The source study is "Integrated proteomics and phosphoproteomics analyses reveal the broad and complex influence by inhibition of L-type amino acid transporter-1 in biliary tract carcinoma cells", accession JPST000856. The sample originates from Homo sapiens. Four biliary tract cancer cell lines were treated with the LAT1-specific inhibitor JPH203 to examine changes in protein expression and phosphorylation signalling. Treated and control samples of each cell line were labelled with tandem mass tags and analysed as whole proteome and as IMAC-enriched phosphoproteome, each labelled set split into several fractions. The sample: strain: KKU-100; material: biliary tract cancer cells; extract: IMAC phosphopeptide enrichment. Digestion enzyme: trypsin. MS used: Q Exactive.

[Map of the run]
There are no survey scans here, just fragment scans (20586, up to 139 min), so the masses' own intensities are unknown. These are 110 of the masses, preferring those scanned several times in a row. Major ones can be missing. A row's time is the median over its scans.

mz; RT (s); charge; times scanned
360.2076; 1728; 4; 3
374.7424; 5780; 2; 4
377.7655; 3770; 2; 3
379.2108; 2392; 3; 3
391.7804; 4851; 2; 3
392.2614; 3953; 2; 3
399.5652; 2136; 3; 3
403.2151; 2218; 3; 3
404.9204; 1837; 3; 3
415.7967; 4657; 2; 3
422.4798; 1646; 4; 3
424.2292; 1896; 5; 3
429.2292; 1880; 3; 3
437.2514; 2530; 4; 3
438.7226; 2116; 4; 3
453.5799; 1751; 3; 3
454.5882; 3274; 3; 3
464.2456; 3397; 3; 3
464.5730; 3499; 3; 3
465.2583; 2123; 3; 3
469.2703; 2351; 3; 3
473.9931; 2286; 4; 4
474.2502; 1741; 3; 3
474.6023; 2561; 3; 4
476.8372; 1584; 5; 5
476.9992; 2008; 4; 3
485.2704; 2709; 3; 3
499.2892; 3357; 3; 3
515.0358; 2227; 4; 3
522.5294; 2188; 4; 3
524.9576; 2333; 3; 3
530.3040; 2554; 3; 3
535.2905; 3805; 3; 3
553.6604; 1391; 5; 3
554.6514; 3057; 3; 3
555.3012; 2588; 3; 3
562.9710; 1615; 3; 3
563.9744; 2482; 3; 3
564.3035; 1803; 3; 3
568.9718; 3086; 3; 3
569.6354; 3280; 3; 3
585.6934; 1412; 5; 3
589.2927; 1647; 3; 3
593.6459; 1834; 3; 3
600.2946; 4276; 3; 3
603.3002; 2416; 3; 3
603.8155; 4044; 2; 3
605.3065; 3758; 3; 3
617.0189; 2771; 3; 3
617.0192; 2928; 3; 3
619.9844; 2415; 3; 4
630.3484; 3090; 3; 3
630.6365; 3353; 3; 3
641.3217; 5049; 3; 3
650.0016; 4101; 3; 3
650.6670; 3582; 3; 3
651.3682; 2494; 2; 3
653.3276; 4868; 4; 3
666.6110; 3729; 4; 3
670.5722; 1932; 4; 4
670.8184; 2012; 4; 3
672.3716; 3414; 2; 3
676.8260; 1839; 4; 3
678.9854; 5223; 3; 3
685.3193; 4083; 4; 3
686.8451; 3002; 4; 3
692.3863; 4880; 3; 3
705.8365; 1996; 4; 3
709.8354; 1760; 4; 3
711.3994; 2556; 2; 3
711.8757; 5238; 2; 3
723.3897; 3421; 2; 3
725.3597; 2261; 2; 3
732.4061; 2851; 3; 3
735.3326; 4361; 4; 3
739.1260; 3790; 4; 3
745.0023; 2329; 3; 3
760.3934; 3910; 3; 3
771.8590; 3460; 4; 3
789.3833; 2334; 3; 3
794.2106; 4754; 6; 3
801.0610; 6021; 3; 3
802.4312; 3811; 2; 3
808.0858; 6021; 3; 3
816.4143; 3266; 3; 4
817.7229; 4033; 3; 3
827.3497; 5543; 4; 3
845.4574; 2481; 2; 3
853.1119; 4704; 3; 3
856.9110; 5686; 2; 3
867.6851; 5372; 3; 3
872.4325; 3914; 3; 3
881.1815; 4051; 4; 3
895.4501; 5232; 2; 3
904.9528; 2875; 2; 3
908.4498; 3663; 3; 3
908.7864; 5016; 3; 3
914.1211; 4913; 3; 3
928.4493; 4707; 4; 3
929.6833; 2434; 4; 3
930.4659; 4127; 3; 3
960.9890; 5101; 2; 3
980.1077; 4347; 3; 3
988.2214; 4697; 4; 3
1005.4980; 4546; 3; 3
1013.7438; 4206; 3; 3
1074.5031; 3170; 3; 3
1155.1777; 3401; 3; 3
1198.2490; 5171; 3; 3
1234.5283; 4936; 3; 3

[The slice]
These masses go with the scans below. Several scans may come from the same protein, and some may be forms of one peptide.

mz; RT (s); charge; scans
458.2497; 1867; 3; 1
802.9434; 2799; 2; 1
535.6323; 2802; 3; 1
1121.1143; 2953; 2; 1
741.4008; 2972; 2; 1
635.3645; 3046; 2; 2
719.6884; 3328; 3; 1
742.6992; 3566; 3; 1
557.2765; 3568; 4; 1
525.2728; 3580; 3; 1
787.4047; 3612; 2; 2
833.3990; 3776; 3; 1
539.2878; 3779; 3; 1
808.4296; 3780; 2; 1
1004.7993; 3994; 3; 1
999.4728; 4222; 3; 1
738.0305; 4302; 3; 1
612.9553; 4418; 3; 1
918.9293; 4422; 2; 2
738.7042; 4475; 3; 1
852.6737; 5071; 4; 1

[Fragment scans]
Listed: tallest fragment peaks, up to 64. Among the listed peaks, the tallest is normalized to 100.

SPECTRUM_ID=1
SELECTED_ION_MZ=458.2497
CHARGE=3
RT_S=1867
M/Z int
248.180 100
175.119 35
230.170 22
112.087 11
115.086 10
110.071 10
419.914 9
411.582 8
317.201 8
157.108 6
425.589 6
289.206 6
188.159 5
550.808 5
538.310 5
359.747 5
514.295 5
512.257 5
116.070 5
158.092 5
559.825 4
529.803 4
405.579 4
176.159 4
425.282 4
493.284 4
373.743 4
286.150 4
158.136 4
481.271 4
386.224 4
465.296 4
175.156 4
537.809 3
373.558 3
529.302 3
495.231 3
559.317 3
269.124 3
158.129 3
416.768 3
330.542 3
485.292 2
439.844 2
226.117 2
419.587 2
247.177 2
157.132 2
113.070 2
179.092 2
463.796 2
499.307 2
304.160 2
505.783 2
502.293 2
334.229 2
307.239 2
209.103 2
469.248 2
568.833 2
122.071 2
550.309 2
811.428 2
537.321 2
First choice: unassigned

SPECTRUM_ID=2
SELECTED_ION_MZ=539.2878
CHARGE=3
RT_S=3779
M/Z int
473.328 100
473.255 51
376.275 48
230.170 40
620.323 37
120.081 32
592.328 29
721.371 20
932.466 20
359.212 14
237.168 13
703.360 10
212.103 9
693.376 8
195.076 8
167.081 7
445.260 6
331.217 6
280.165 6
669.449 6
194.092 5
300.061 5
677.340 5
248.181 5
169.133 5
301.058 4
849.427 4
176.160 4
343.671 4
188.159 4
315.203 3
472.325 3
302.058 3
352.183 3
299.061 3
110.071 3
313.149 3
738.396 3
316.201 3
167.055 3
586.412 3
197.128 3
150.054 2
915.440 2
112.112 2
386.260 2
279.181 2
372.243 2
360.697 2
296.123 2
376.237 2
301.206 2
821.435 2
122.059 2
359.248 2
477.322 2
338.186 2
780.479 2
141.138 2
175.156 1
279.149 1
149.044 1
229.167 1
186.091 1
First choice: (tmt)-ENFTQT(ph)LPK(tmt) (prob. 0.99)
Interpreted peaks: {"120.081": "immonium F", "230.170": "tag ion", "237.168": "y2++", "331.217": "a1", "359.212": "b1", "359.248": "y1-NH3", "376.275": "y1", "445.260": "a2", "473.255": "b2", "473.328": "y2", "586.412": "y3", "592.328": "a3", "620.323": "b3", "669.449": "y4-H3PO4", "693.376": "a4", "703.360": "b4-H2O", "721.371": "b4", "821.435": "a5", "849.427": "b5", "932.466": "b6-H3PO4"}

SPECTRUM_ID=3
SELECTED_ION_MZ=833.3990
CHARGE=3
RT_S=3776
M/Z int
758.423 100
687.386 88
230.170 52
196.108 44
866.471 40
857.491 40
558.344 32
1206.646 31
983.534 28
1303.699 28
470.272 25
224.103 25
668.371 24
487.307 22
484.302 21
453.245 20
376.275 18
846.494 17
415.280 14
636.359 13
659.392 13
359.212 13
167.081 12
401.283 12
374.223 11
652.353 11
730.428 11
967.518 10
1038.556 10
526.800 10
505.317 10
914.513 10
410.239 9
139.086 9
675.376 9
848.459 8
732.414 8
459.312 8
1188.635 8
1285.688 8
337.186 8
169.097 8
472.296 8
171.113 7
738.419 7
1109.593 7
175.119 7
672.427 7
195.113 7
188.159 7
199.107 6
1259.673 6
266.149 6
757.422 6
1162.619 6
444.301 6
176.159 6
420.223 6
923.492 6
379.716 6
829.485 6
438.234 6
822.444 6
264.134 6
First choice: (tmt)-GLSREC(cam)GEDEQYSAENLRR (prob. 0.90)
Interpreted peaks: {"175.119": "y1", "230.170": "tag ion", "379.716": "y6++", "444.301": "y3", "459.312": "a3", "487.307": "b3", "558.344": "y4", "687.386": "y5", "758.423": "y6"}

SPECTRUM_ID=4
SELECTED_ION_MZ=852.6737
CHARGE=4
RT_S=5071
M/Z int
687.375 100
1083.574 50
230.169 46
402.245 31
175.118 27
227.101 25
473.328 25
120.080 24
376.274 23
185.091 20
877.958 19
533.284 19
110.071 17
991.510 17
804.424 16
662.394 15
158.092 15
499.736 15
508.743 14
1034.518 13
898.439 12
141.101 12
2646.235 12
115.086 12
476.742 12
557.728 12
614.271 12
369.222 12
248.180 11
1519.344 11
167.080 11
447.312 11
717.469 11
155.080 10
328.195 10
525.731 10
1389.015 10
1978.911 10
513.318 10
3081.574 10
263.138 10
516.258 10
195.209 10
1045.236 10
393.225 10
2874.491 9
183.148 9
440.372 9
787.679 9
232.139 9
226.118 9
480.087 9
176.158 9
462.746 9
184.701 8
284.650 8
First choice: (tmt)-RGS(ph)M(ox)NNELLSPEFGPVRDPLADGVEGLGR (prob. 0.90)
Interpreted peaks: {"120.080": "immonium F", "155.080": "int. GP", "158.092": "y1-NH3", "167.080": "int. SP-H2O", "175.118": "y1", "185.091": "int. SP", "227.101": "int. PE", "230.169": "tag ion", "232.139": "y2", "328.195": "y3-NH3", "402.245": "y4", "508.743": "b7-H3PO4++", "533.284": "y11-H2O++", "557.728": "b7++", "614.271": "b8++", "687.375": "y7", "804.424": "y16++", "877.958": "y17++", "1034.518": "y20++", "1083.574": "y11"}

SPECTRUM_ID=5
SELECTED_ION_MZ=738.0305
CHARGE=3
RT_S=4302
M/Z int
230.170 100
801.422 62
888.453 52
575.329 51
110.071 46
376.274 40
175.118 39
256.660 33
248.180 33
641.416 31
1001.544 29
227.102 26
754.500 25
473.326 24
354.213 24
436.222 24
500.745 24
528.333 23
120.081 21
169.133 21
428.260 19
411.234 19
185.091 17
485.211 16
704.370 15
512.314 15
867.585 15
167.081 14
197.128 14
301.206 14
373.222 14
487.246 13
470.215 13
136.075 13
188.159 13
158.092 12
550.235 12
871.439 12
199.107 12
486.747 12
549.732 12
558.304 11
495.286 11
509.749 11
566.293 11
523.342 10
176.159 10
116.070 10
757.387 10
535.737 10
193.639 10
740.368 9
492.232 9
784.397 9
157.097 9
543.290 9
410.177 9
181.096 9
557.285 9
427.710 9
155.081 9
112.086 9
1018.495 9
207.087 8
First choice: (tmt)-RGS(ph)MNNELLSPEFGPVR (prob. 0.99)
Interpreted peaks: {"112.086": "immonium R-NH3", "120.081": "immonium F", "155.081": "int. GP", "157.097": "int. SP-CO", "158.092": "y1-NH3", "167.081": "int. SP-H2O", "169.133": "int. PV-CO", "175.118": "y1", "185.091": "int. SP", "193.639": "b1++", "197.128": "int. PV", "199.107": "int. PE-CO", "227.102": "int. PE", "230.170": "tag ion", "256.660": "b3-H3PO4++", "354.213": "y3-NH3", "411.234": "y4-NH3", "428.260": "y4", "436.222": "b6-H3PO4++", "485.211": "b6++", "500.745": "b7-H3PO4++", "512.314": "b3-H3PO4", "549.732": "b7++", "550.235": "b7++ iso1", "557.285": "b8-H3PO4++", "558.304": "y5-NH3", "575.329": "y5", "704.370": "y6", "784.397": "y7-NH3", "801.422": "y7", "871.439": "b6-H3PO4", "888.453": "y8", "1001.544": "y9"}

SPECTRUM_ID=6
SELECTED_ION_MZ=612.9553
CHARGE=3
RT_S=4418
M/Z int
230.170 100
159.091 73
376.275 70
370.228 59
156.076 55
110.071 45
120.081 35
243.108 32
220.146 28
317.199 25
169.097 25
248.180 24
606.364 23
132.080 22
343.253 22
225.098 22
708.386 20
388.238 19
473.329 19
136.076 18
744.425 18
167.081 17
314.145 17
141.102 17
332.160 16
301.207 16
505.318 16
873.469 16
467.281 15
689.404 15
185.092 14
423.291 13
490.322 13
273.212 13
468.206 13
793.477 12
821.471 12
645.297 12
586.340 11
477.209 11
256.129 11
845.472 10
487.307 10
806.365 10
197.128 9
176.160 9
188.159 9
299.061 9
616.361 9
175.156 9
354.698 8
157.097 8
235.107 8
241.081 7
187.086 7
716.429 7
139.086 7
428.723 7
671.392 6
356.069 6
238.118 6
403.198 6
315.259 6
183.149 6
First choice: (tmt)-AS(ph)PPSGLWSPAYASH (prob. 0.95)
Interpreted peaks: {"110.071": "immonium H", "136.076": "immonium Y", "156.076": "y1", "159.091": "immonium W", "225.098": "y2-H2O", "230.170": "tag ion", "238.118": "int. SPA-H2O", "243.108": "y2", "256.129": "int. SPA", "273.212": "a1", "301.207": "b1", "314.145": "y3", "332.160": "int. PAY", "370.228": "b2-H3PO4", "403.198": "int. PAYA", "467.281": "b3-H3PO4", "468.206": "b2", "477.209": "y4", "645.297": "y6", "708.386": "b6-H3PO4", "806.365": "b6", "821.471": "b7-H3PO4"}

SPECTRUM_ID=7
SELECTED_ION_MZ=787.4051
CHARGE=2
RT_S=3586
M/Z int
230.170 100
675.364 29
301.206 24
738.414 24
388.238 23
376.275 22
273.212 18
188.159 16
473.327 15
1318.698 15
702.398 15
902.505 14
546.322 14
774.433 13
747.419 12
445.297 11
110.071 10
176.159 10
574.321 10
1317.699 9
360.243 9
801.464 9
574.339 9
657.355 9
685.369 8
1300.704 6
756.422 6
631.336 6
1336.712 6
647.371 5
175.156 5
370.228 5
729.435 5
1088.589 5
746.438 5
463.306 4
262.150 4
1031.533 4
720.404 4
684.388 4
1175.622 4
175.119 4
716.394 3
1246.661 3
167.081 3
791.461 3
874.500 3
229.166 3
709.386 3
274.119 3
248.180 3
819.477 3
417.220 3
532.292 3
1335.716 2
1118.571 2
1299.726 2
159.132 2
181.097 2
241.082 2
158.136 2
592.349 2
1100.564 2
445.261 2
First choice: (tmt)-ASWTVQES(ph)K(tmt) (prob. 0.95); else (tmt)-ASWT(ph)VQESK(tmt) (prob. 0.05)
Interpreted peaks (best match): {"230.170": "tag ion", "273.212": "a1", "274.119": "int. SW", "301.206": "b1", "360.243": "a2", "370.228": "b2-H2O", "376.275": "y1", "388.238": "b2", "445.297": "y2-H3PO4", "546.322": "a3", "574.321": "b3", "574.339": "y3-H3PO4", "647.371": "a4", "657.355": "b4-H2O", "675.364": "b4", "702.398": "y4-H3PO4", "738.414": "p-H3PO4++", "746.438": "a5", "756.422": "b5-H2O", "774.433": "b5", "801.464": "y5-H3PO4", "1031.533": "b7", "1088.589": "y7-H3PO4", "1100.564": "b8-H3PO4", "1175.622": "y8-H3PO4"}

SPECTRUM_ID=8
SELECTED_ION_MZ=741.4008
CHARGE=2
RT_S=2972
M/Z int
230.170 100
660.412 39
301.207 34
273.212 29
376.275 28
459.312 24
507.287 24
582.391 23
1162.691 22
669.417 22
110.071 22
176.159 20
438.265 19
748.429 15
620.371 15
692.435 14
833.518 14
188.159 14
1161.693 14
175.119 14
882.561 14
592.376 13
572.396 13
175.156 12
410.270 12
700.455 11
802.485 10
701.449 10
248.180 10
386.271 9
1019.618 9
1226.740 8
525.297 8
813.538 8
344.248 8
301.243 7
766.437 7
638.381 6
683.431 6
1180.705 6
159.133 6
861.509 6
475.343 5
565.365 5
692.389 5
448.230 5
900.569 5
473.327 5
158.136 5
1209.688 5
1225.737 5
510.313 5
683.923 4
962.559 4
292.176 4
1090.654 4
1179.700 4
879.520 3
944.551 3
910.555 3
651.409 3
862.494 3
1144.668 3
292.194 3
First choice: (tmt)-AHS(ph)IQIM(ox)K(tmt) (prob. 0.99)
Interpreted peaks: {"110.071": "immonium H", "230.170": "tag ion", "273.212": "a1", "301.207": "b1", "376.275": "y1", "410.270": "a2", "438.265": "b2", "459.312": "y2-CH4SO", "507.287": "b3-H3PO4", "572.396": "y3-CH4SO", "620.371": "b4-H3PO4", "700.455": "y4-CH4SO", "748.429": "b5-H3PO4", "813.538": "y5-CH4SO", "861.509": "b6-H3PO4"}

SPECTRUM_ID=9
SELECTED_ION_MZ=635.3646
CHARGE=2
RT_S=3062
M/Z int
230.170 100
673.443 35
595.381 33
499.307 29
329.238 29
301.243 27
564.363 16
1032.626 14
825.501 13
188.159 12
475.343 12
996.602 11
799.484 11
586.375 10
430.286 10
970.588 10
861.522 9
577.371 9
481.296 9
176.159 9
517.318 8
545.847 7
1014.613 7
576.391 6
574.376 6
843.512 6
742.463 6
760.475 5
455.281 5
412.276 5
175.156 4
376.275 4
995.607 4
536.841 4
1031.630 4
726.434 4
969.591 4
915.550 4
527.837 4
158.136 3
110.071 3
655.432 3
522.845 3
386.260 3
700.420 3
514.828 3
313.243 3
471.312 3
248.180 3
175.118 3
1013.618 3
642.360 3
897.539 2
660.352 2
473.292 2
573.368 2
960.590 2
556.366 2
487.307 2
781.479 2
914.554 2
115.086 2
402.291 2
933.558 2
First choice: (tmt)-VTS(ph)PTK(tmt)V (prob. 0.95)
Interpreted peaks: {"230.170": "tag ion", "301.243": "a1", "329.238": "b1", "402.291": "a2", "412.276": "b2-H2O", "430.286": "b2", "475.343": "y2", "499.307": "b3-H3PO4", "527.837": "b6-H3PO4++", "556.366": "int. PTK(tmt)", "576.391": "y3", "586.375": "p-H3PO4++", "655.432": "y4-H2O", "673.443": "y4", "742.463": "y5-H3PO4", "843.512": "y6-H3PO4"}

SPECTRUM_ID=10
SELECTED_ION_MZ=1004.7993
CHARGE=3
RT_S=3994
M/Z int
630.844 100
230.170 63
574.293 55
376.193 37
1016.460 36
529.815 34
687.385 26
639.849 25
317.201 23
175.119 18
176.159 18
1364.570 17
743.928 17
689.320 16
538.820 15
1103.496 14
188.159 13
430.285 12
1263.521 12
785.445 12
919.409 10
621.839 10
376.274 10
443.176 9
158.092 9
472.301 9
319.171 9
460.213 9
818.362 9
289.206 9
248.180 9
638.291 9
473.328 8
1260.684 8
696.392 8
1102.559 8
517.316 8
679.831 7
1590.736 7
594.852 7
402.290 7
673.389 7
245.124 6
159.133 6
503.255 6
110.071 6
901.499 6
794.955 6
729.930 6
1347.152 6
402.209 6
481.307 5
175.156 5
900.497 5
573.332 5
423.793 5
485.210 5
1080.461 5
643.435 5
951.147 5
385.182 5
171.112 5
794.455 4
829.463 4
First choice: (tmt)-SLSK(tmt)S(ph)DSDLLTC(cam)SPTEDATM(ox)GSR (prob. 0.60); else (tmt)-SLSK(tmt)SDS(ph)DLLTC(cam)SPTEDATM(ox)GSR (prob. 0.35)
Interpreted peaks (best match): {"158.092": "y1-NH3", "175.119": "y1", "230.170": "tag ion", "245.124": "y2-NH3", "289.206": "a1", "317.201": "b1", "319.171": "y3", "402.209": "y4-CH4SO", "402.290": "a2", "430.285": "b2", "443.176": "int. PTED", "472.301": "b5-H3PO4++", "503.255": "y5-CH4SO", "517.316": "b3", "529.815": "b6-H3PO4++", "573.332": "b7-H3PO4++", "574.293": "y6-CH4SO", "630.844": "b8-H3PO4++", "638.291": "y6", "679.831": "b8++", "687.385": "b9-H3PO4++", "689.320": "y7-CH4SO", "743.928": "b10-H3PO4++", "794.455": "b11-H3PO4++", "794.955": "b11-H3PO4++ iso1", "818.362": "y8-CH4SO", "919.409": "y9-CH4SO", "1016.460": "y10-CH4SO", "1080.461": "y10", "1103.496": "y11-CH4SO", "1260.684": "b8-H3PO4", "1263.521": "y12-CH4SO", "1364.570": "y13-CH4SO", "1590.736": "y15-CH4SO"}

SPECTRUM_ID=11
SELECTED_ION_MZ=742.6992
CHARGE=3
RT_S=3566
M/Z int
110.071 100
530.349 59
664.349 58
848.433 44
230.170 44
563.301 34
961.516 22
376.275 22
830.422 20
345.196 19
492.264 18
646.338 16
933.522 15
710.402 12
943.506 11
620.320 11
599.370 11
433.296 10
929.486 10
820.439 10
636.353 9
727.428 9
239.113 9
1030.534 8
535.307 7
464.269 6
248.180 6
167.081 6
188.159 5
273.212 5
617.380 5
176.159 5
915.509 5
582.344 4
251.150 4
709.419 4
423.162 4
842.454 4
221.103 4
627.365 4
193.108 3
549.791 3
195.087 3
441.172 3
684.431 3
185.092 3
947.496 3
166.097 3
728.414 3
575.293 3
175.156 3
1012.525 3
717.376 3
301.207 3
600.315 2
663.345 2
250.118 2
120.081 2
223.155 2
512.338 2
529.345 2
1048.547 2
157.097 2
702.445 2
First choice: (tmt)-DFATPSLHTS(ph)DQSPGK(tmt) (prob. 0.50); else (tmt)-DFATPSLHTSDQS(ph)PGK(tmt) (prob. 0.35); else (tmt)-DFATPSLHT(ph)SDQSPGK(tmt) (prob. 0.15)
Interpreted peaks (best match): {"110.071": "immonium H", "120.081": "immonium F", "157.097": "int. PS-CO", "167.081": "int. PS-H2O", "185.092": "int. PS", "221.103": "int. HT-H2O", "223.155": "int. LH-CO", "230.170": "tag ion", "239.113": "int. HT", "251.150": "int. LH", "345.196": "b1", "376.275": "y1", "433.296": "y2", "464.269": "a2", "492.264": "b2", "512.338": "y3-H2O", "530.349": "y3", "535.307": "a3", "549.791": "b8++", "563.301": "b3", "599.370": "y4-H2O", "600.315": "b9++", "617.380": "y4", "636.353": "a4", "646.338": "b4-H2O", "664.349": "b4", "727.428": "y5-H2O", "728.414": "y5-NH3", "820.439": "a6", "830.422": "b6-H2O", "842.454": "y6-H2O", "848.433": "b6", "929.486": "y7-H3PO4", "933.522": "a7", "943.506": "b7-H2O", "961.516": "b7", "1030.534": "y8-H3PO4"}

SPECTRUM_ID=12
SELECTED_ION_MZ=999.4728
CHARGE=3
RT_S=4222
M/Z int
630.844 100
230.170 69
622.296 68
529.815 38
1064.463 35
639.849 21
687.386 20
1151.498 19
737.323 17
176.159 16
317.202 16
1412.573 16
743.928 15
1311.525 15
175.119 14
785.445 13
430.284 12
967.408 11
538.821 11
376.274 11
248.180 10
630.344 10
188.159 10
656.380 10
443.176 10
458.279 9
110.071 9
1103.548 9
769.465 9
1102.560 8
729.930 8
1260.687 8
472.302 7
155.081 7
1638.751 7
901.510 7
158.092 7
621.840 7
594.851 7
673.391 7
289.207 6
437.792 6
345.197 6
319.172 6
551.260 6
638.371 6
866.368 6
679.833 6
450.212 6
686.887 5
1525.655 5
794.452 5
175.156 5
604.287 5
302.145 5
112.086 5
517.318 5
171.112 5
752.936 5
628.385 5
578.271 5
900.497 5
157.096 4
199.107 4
First choice: (tmt)-SLSK(tmt)S(ph)DSDLLTC(cam)SPTEDATMGSR (prob. 0.95)
Interpreted peaks: {"112.086": "immonium R-NH3", "158.092": "y1-NH3", "171.112": "int. PT-CO", "175.119": "y1", "199.107": "int. PT", "230.170": "tag ion", "289.207": "a1", "302.145": "y3-NH3", "317.202": "b1", "319.172": "y3", "430.284": "b2", "437.792": "b4++", "443.176": "int. PTED", "450.212": "y4", "472.302": "b5-H3PO4++", "517.318": "b3", "529.815": "b6-H3PO4++", "551.260": "y5", "604.287": "y6-H2O", "622.296": "y6", "630.844": "b8-H3PO4++", "679.833": "b8++", "687.386": "b9-H3PO4++", "737.323": "y7", "743.928": "b10-H3PO4++", "794.452": "b11-H3PO4++", "866.368": "y8", "967.408": "y9", "1064.463": "y10", "1151.498": "y11", "1260.687": "b8-H3PO4", "1311.525": "y12", "1412.573": "y13", "1525.655": "y14", "1638.751": "y15"}

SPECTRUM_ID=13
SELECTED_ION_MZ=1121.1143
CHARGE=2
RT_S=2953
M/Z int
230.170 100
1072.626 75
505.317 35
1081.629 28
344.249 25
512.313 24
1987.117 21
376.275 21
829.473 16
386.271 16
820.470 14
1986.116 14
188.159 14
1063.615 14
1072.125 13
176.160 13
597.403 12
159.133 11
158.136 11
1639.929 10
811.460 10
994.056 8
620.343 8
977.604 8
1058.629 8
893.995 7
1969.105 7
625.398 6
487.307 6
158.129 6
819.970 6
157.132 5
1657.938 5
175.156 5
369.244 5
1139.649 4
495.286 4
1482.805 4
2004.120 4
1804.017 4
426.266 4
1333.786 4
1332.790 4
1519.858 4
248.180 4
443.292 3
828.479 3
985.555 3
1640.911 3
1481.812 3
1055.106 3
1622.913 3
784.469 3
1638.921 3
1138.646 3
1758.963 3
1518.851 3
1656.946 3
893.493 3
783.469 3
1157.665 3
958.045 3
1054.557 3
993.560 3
First choice: (tmt)-RGS(ph)IGENQIK(tmt)DEK(tmt) (prob. 0.99)
Interpreted peaks: {"230.170": "tag ion", "376.275": "y1", "386.271": "b1", "426.266": "b2-NH3", "443.292": "b2", "487.307": "y2-H2O", "505.317": "y2", "512.313": "b3-H3PO4", "620.343": "y3", "625.398": "b4-H3PO4", "819.970": "b11-H3PO4++", "977.604": "y4", "1072.125": "p-H3PO4++", "1332.790": "y7", "1333.786": "y7 iso1", "1518.851": "y9", "1519.858": "y9 iso1", "1638.921": "b11-H3PO4"}

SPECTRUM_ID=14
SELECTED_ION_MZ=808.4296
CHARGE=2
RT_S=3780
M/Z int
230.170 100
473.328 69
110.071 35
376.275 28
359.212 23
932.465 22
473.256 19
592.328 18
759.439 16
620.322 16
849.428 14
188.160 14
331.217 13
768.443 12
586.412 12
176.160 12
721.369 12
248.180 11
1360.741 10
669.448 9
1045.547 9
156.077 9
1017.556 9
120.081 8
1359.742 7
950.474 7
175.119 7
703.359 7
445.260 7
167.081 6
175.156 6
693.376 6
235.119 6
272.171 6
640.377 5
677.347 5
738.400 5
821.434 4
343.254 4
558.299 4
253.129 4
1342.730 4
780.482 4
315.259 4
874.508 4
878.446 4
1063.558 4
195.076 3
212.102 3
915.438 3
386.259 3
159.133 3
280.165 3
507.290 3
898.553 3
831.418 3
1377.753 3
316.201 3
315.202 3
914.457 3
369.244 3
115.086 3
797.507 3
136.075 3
The same neutral mass as scan 2, at another charge and at about the same time. Shared peaks include scan 2's b1, b2, b3, b4, b5, y1, y2 and y3.
First choice: (tmt)-ENFTQT(ph)LPK(tmt) (prob. 0.99)
Interpreted peaks: {"120.081": "immonium F", "230.170": "tag ion", "331.217": "a1", "359.212": "b1", "376.275": "y1", "445.260": "a2", "473.256": "b2", "473.328": "y2", "586.412": "y3", "592.328": "a3", "620.322": "b3", "669.448": "y4-H3PO4", "693.376": "a4", "703.359": "b4-H2O", "721.369": "b4", "759.439": "p-H3PO4++", "797.507": "y5-H3PO4", "821.434": "a5", "831.418": "b5-H2O", "849.428": "b5", "898.553": "y6-H3PO4", "932.465": "b6-H3PO4", "1045.547": "b7-H3PO4"}

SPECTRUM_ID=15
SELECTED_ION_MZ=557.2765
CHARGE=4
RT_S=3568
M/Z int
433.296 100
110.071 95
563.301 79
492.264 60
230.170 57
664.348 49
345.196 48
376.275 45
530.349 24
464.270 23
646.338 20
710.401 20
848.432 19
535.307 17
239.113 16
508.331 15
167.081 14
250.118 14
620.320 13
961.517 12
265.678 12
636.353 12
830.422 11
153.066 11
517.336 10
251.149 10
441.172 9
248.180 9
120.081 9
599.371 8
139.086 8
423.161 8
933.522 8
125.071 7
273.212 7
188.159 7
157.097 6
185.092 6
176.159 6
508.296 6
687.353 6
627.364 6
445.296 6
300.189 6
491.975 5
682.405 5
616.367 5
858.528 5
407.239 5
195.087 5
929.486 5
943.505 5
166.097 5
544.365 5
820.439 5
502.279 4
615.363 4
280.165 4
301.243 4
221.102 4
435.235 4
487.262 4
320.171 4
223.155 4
First choice: (tmt)-DFATPSLHTSDQS(ph)PGK(tmt) (prob. 0.98)
Interpreted peaks: {"110.071": "immonium H", "120.081": "immonium F", "157.097": "int. PS-CO", "167.081": "int. PS-H2O", "185.092": "int. PS", "221.102": "int. HT-H2O", "223.155": "int. LH-CO", "230.170": "tag ion", "239.113": "int. HT", "251.149": "int. LH", "265.678": "y3++", "300.189": "y4-H3PO4++", "345.196": "b1", "376.275": "y1", "433.296": "y2", "435.235": "int. PSLH", "441.172": "int. HTSD", "464.270": "a2", "492.264": "b2", "530.349": "y3", "535.307": "a3", "563.301": "b3", "599.371": "y4-H3PO4", "636.353": "a4", "646.338": "b4-H2O", "664.348": "b4", "820.439": "a6", "830.422": "b6-H2O", "848.432": "b6", "929.486": "y7-H3PO4", "933.522": "a7", "943.505": "b7-H2O", "961.517": "b7"}

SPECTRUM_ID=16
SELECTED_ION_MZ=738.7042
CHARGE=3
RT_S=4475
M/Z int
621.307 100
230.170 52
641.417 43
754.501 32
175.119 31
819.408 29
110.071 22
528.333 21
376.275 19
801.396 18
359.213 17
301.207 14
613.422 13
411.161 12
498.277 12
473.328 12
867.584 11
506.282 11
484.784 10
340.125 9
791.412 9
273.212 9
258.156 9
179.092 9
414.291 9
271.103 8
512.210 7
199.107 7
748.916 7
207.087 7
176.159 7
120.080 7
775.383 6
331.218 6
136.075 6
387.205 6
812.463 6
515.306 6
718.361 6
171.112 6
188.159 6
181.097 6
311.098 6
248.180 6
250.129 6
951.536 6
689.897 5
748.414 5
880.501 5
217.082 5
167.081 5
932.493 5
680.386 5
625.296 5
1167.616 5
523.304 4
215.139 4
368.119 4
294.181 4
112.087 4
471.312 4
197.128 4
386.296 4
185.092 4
First choice: (tmt)-EFDPTITDAS(ph)LSLPSRR (prob. 0.45); else (tmt)-EFDPTITDASLS(ph)LPSRR (prob. 0.45)
Interpreted peaks (best match): {"112.087": "immonium R-NH3", "120.080": "immonium F", "175.119": "y1", "230.170": "tag ion", "258.156": "y4++", "331.218": "y2", "359.213": "b1", "368.119": "int. S(ph)LS", "484.784": "y9-H3PO4++", "498.277": "y4-NH3", "506.282": "b2", "515.306": "y4", "621.307": "b3", "718.361": "b4", "748.414": "y14-H3PO4++", "748.916": "y14-H3PO4++ iso1", "791.412": "a5", "801.396": "b5-H2O", "819.408": "b5", "932.493": "b6"}

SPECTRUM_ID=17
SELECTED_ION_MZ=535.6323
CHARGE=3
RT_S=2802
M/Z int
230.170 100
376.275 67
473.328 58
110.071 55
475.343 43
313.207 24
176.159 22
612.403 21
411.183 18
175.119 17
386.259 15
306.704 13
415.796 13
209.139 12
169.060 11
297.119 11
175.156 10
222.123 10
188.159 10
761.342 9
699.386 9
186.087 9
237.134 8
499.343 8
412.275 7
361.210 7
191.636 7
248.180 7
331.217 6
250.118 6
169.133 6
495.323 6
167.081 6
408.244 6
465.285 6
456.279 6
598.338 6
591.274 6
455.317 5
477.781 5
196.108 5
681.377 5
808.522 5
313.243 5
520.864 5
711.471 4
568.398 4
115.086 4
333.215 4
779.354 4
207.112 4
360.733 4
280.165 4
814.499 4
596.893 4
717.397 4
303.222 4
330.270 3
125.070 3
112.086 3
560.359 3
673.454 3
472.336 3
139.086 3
First choice: (tmt)-T(ph)PTSTPVHVK(tmt) (prob. 0.95)
Interpreted peaks: {"110.071": "immonium H", "230.170": "tag ion", "306.704": "y3++", "376.275": "y1", "411.183": "b1", "475.343": "y2", "591.274": "b3-H2O", "598.338": "b4-H3PO4", "612.403": "y3", "699.386": "b5-H3PO4", "711.471": "y4", "779.354": "b5-H2O", "808.522": "y5"}

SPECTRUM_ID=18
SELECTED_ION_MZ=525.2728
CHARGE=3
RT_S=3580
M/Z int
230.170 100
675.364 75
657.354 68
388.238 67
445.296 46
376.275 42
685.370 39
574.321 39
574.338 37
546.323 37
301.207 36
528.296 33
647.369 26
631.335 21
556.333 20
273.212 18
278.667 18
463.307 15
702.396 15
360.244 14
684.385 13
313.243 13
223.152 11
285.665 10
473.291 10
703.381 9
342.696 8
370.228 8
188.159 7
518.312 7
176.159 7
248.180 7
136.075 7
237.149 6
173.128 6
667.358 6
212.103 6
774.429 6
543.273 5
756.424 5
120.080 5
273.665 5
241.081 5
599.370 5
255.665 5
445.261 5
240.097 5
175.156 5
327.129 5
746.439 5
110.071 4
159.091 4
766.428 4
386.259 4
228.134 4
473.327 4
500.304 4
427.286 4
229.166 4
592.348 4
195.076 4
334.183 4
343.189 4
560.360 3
The same neutral mass as scan 7, at another charge and at about the same time. Shared peaks include scan 7's b1, b2, b3, b4, b5 and y1.
First choice: (tmt)-ASWTVQES(ph)K(tmt) (prob. 0.99)
Interpreted peaks: {"159.091": "immonium W", "223.152": "y2-H3PO4++", "228.134": "int. VQ", "230.170": "tag ion", "273.212": "a1", "301.207": "b1", "360.244": "a2", "370.228": "b2-H2O", "376.275": "y1", "388.238": "b2", "445.296": "y2-H3PO4", "543.273": "y2", "546.323": "a3", "574.321": "b3", "574.338": "y3-H3PO4", "647.369": "a4", "657.354": "b4-H2O", "675.364": "b4", "702.396": "y4-H3PO4", "746.439": "a5", "756.424": "b5-H2O", "774.429": "b5"}

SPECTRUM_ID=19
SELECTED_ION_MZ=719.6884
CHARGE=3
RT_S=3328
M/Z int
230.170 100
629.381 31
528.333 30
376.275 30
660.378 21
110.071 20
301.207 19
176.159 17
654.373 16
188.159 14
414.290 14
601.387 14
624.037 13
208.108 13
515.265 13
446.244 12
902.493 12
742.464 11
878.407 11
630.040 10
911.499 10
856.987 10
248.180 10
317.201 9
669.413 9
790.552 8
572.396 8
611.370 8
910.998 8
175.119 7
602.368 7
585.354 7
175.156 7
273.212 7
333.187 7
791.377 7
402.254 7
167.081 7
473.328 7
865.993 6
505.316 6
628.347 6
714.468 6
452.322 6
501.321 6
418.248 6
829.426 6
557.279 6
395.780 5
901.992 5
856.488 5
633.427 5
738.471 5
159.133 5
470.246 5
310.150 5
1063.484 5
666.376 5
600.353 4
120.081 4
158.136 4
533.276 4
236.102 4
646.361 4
First choice: (tmt)-SESLS(ph)NC(cam)S(ph)IGK(tmt)K(tmt) (prob. 0.85); else something unlisted (prob. 0.15)
Interpreted peaks: {"230.170": "tag ion", "317.201": "b1", "376.275": "y1", "395.780": "y3++", "418.248": "a2", "446.244": "b2", "452.322": "y4++", "515.265": "b3-H2O", "533.276": "b3", "628.347": "b4-H2O", "646.361": "b4", "790.552": "y3", "829.426": "b6-H3PO4"}

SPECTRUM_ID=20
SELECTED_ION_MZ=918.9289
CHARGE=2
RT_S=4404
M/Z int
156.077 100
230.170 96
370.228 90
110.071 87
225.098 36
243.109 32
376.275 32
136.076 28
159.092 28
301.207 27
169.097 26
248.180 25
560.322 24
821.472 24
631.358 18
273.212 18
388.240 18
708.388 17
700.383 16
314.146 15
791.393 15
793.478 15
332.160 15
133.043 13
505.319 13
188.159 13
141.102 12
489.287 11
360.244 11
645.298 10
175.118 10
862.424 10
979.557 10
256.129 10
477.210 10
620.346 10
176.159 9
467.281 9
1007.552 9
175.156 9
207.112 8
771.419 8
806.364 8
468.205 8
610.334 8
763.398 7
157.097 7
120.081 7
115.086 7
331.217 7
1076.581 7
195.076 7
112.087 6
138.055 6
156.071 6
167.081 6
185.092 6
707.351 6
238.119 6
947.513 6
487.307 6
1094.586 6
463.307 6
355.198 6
Same neutral mass as scan 6, at another charge and at about the same time. Shared peaks include scan 6's b1, b2, b6, y1, y2, y3, y4 and y6.
First choice: (tmt)-AS(ph)PPSGLWSPAYASH (prob. 0.95)
Interpreted peaks: {"110.071": "immonium H", "136.076": "immonium Y", "141.102": "int. PA-CO", "156.077": "y1", "157.097": "int. PS-CO", "159.092": "immonium W", "167.081": "int. PS-H2O", "169.097": "int. PA", "185.092": "int. PS", "225.098": "y2-H2O", "230.170": "tag ion", "238.119": "int. SPA-H2O", "243.109": "y2", "256.129": "int. SPA", "273.212": "a1", "301.207": "b1", "314.146": "y3", "332.160": "int. PAY", "355.198": "int. PSGL", "370.228": "b2-H3PO4", "467.281": "b3-H3PO4", "468.205": "b2", "477.210": "y4", "645.298": "y6", "708.388": "b6-H3PO4", "806.364": "b6", "821.472": "b7-H3PO4", "1007.552": "b8-H3PO4", "1094.586": "b9-H3PO4"}

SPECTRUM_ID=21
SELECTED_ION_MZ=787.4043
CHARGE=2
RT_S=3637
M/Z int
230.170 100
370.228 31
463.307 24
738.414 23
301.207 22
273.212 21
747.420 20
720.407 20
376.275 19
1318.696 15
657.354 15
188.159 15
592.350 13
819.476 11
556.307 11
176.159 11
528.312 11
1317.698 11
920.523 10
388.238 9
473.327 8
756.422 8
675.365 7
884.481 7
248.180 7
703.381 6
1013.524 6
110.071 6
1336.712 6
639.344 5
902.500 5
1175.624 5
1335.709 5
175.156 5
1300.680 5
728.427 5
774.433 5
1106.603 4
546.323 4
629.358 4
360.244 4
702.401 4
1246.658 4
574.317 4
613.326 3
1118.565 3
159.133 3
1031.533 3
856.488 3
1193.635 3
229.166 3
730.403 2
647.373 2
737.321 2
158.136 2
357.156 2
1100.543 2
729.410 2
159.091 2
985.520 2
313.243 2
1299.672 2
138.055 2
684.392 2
First choice: (tmt)-AS(ph)WTVQESK(tmt) (prob. 0.85); else (tmt)-ASWT(ph)VQESK(tmt) (prob. 0.10)
Interpreted peaks (best match): {"159.091": "immonium W", "230.170": "tag ion", "273.212": "a1", "301.207": "b1", "370.228": "b2-H3PO4", "376.275": "y1", "463.307": "y2", "556.307": "b3-H3PO4", "592.350": "y3", "657.354": "b4-H3PO4", "702.401": "y4-H2O", "703.381": "y4-NH3", "720.407": "y4", "737.321": "b4-H2O", "738.414": "p-H3PO4++", "756.422": "b5-H3PO4", "819.476": "y5", "884.481": "b6-H3PO4", "920.523": "y6", "1013.524": "b7-H3PO4", "1106.603": "y7", "1175.624": "y8-H3PO4"}

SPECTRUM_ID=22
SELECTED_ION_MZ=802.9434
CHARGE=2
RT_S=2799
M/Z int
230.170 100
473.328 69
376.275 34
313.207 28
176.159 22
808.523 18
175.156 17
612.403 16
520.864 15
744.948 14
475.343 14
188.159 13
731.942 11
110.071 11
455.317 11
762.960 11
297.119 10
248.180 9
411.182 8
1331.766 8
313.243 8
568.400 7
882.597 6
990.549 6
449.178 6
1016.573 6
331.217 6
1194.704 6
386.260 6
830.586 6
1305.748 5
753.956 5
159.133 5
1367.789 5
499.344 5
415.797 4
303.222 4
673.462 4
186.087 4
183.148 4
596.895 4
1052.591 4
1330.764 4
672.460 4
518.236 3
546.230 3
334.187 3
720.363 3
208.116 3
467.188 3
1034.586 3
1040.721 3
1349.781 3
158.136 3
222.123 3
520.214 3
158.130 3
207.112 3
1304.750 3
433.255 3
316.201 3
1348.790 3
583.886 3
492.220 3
The same neutral mass as scan 17, in a different charge state and at about the same time. Recurring here: that scan's b1, y1, y2, y3 and y5.
First choice: (tmt)-T(ph)PTSTPVHVK(tmt) (prob. 0.98)
Interpreted peaks: {"110.071": "immonium H", "230.170": "tag ion", "376.275": "y1", "411.182": "b1", "475.343": "y2", "612.403": "y3", "753.956": "p-H3PO4++", "808.523": "y5", "1194.704": "y9"}

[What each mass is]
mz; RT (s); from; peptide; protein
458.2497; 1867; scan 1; unassigned; -
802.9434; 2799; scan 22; (tmt)-T(ph)PTSTPVHVK(tmt); YEATS2
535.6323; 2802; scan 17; (tmt)-T(ph)PTSTPVHVK(tmt); YEATS2
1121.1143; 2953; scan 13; (tmt)-RGS(ph)IGENQIK(tmt)DEK(tmt); CALD1
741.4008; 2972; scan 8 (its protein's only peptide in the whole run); (tmt)-AHS(ph)IQIM(ox)K(tmt); RPL18A (rests on one peptide)
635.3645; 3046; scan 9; (tmt)-VTS(ph)PTK(tmt)V; CALD1 (or a close relative)
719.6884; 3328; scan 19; (tmt)-SESLS(ph)NC(cam)S(ph)IGK(tmt)K(tmt); ANKS1A
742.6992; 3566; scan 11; (tmt)-DFATPSLHTS(ph)DQSPGK(tmt) (site uncertain); RNF213
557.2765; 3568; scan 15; (tmt)-DFATPSLHTSDQS(ph)PGK(tmt); RNF213
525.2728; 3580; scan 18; (tmt)-ASWTVQES(ph)K(tmt); RNF213
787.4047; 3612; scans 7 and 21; (tmt)-ASWTVQES(ph)K(tmt) (site uncertain); RNF213
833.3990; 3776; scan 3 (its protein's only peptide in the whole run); (tmt)-GLSREC(cam)GEDEQYSAENLRR; USP54 (rests on one peptide)
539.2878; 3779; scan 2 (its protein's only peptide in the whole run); (tmt)-ENFTQT(ph)LPK(tmt); FAM171B (rests on one peptide)
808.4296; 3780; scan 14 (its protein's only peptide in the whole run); (tmt)-ENFTQT(ph)LPK(tmt); FAM171B (rests on one peptide)
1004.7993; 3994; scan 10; (tmt)-SLSK(tmt)S(ph)DSDLLTC(cam)SPTEDATM(ox)GSR (site uncertain); ANKS1A
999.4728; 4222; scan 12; (tmt)-SLSK(tmt)S(ph)DSDLLTC(cam)SPTEDATMGSR; ANKS1A
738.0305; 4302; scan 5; (tmt)-RGS(ph)MNNELLSPEFGPVR; PITPNM1
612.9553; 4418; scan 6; (tmt)-AS(ph)PPSGLWSPAYASH; NUP210
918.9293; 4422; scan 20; (tmt)-AS(ph)PPSGLWSPAYASH; NUP210
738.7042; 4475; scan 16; (tmt)-EFDPTITDAS(ph)LSLPSRR (site uncertain); CALD1 (or a close relative)
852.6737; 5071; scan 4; (tmt)-RGS(ph)M(ox)NNELLSPEFGPVRDPLADGVEGLGR; PITPNM1

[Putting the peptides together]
- Scans 4 and 5: 2 peptides of Membrane-associated phosphatidylinositol transfer protein 1 (PITPNM1, O00562). These scans cover residues 591-619 of its 1244 residues.
- Scans 7, 11, 15, 18 and 21: 2 peptides of E3 ubiquitin-protein ligase RNF213 (RNF213, Q63HN8). These scans cover residues 81-89 and 2261-2276 of its 5207 residues.
- Scans 9, 13 and 16: 3 peptides of Isoform 4 of Caldesmon (CALD1, Q05682-4). These scans cover residues 120-136, 200-212 and 532-538 of its 538 residues. 2 of the peptides could also come from a close relative.
- Scans 10, 12 and 19: 2 peptides of Ankyrin repeat and SAM domain-containing protein 1A (ANKS1A, Q92625). These scans cover residues 622-656 of its 1134 residues.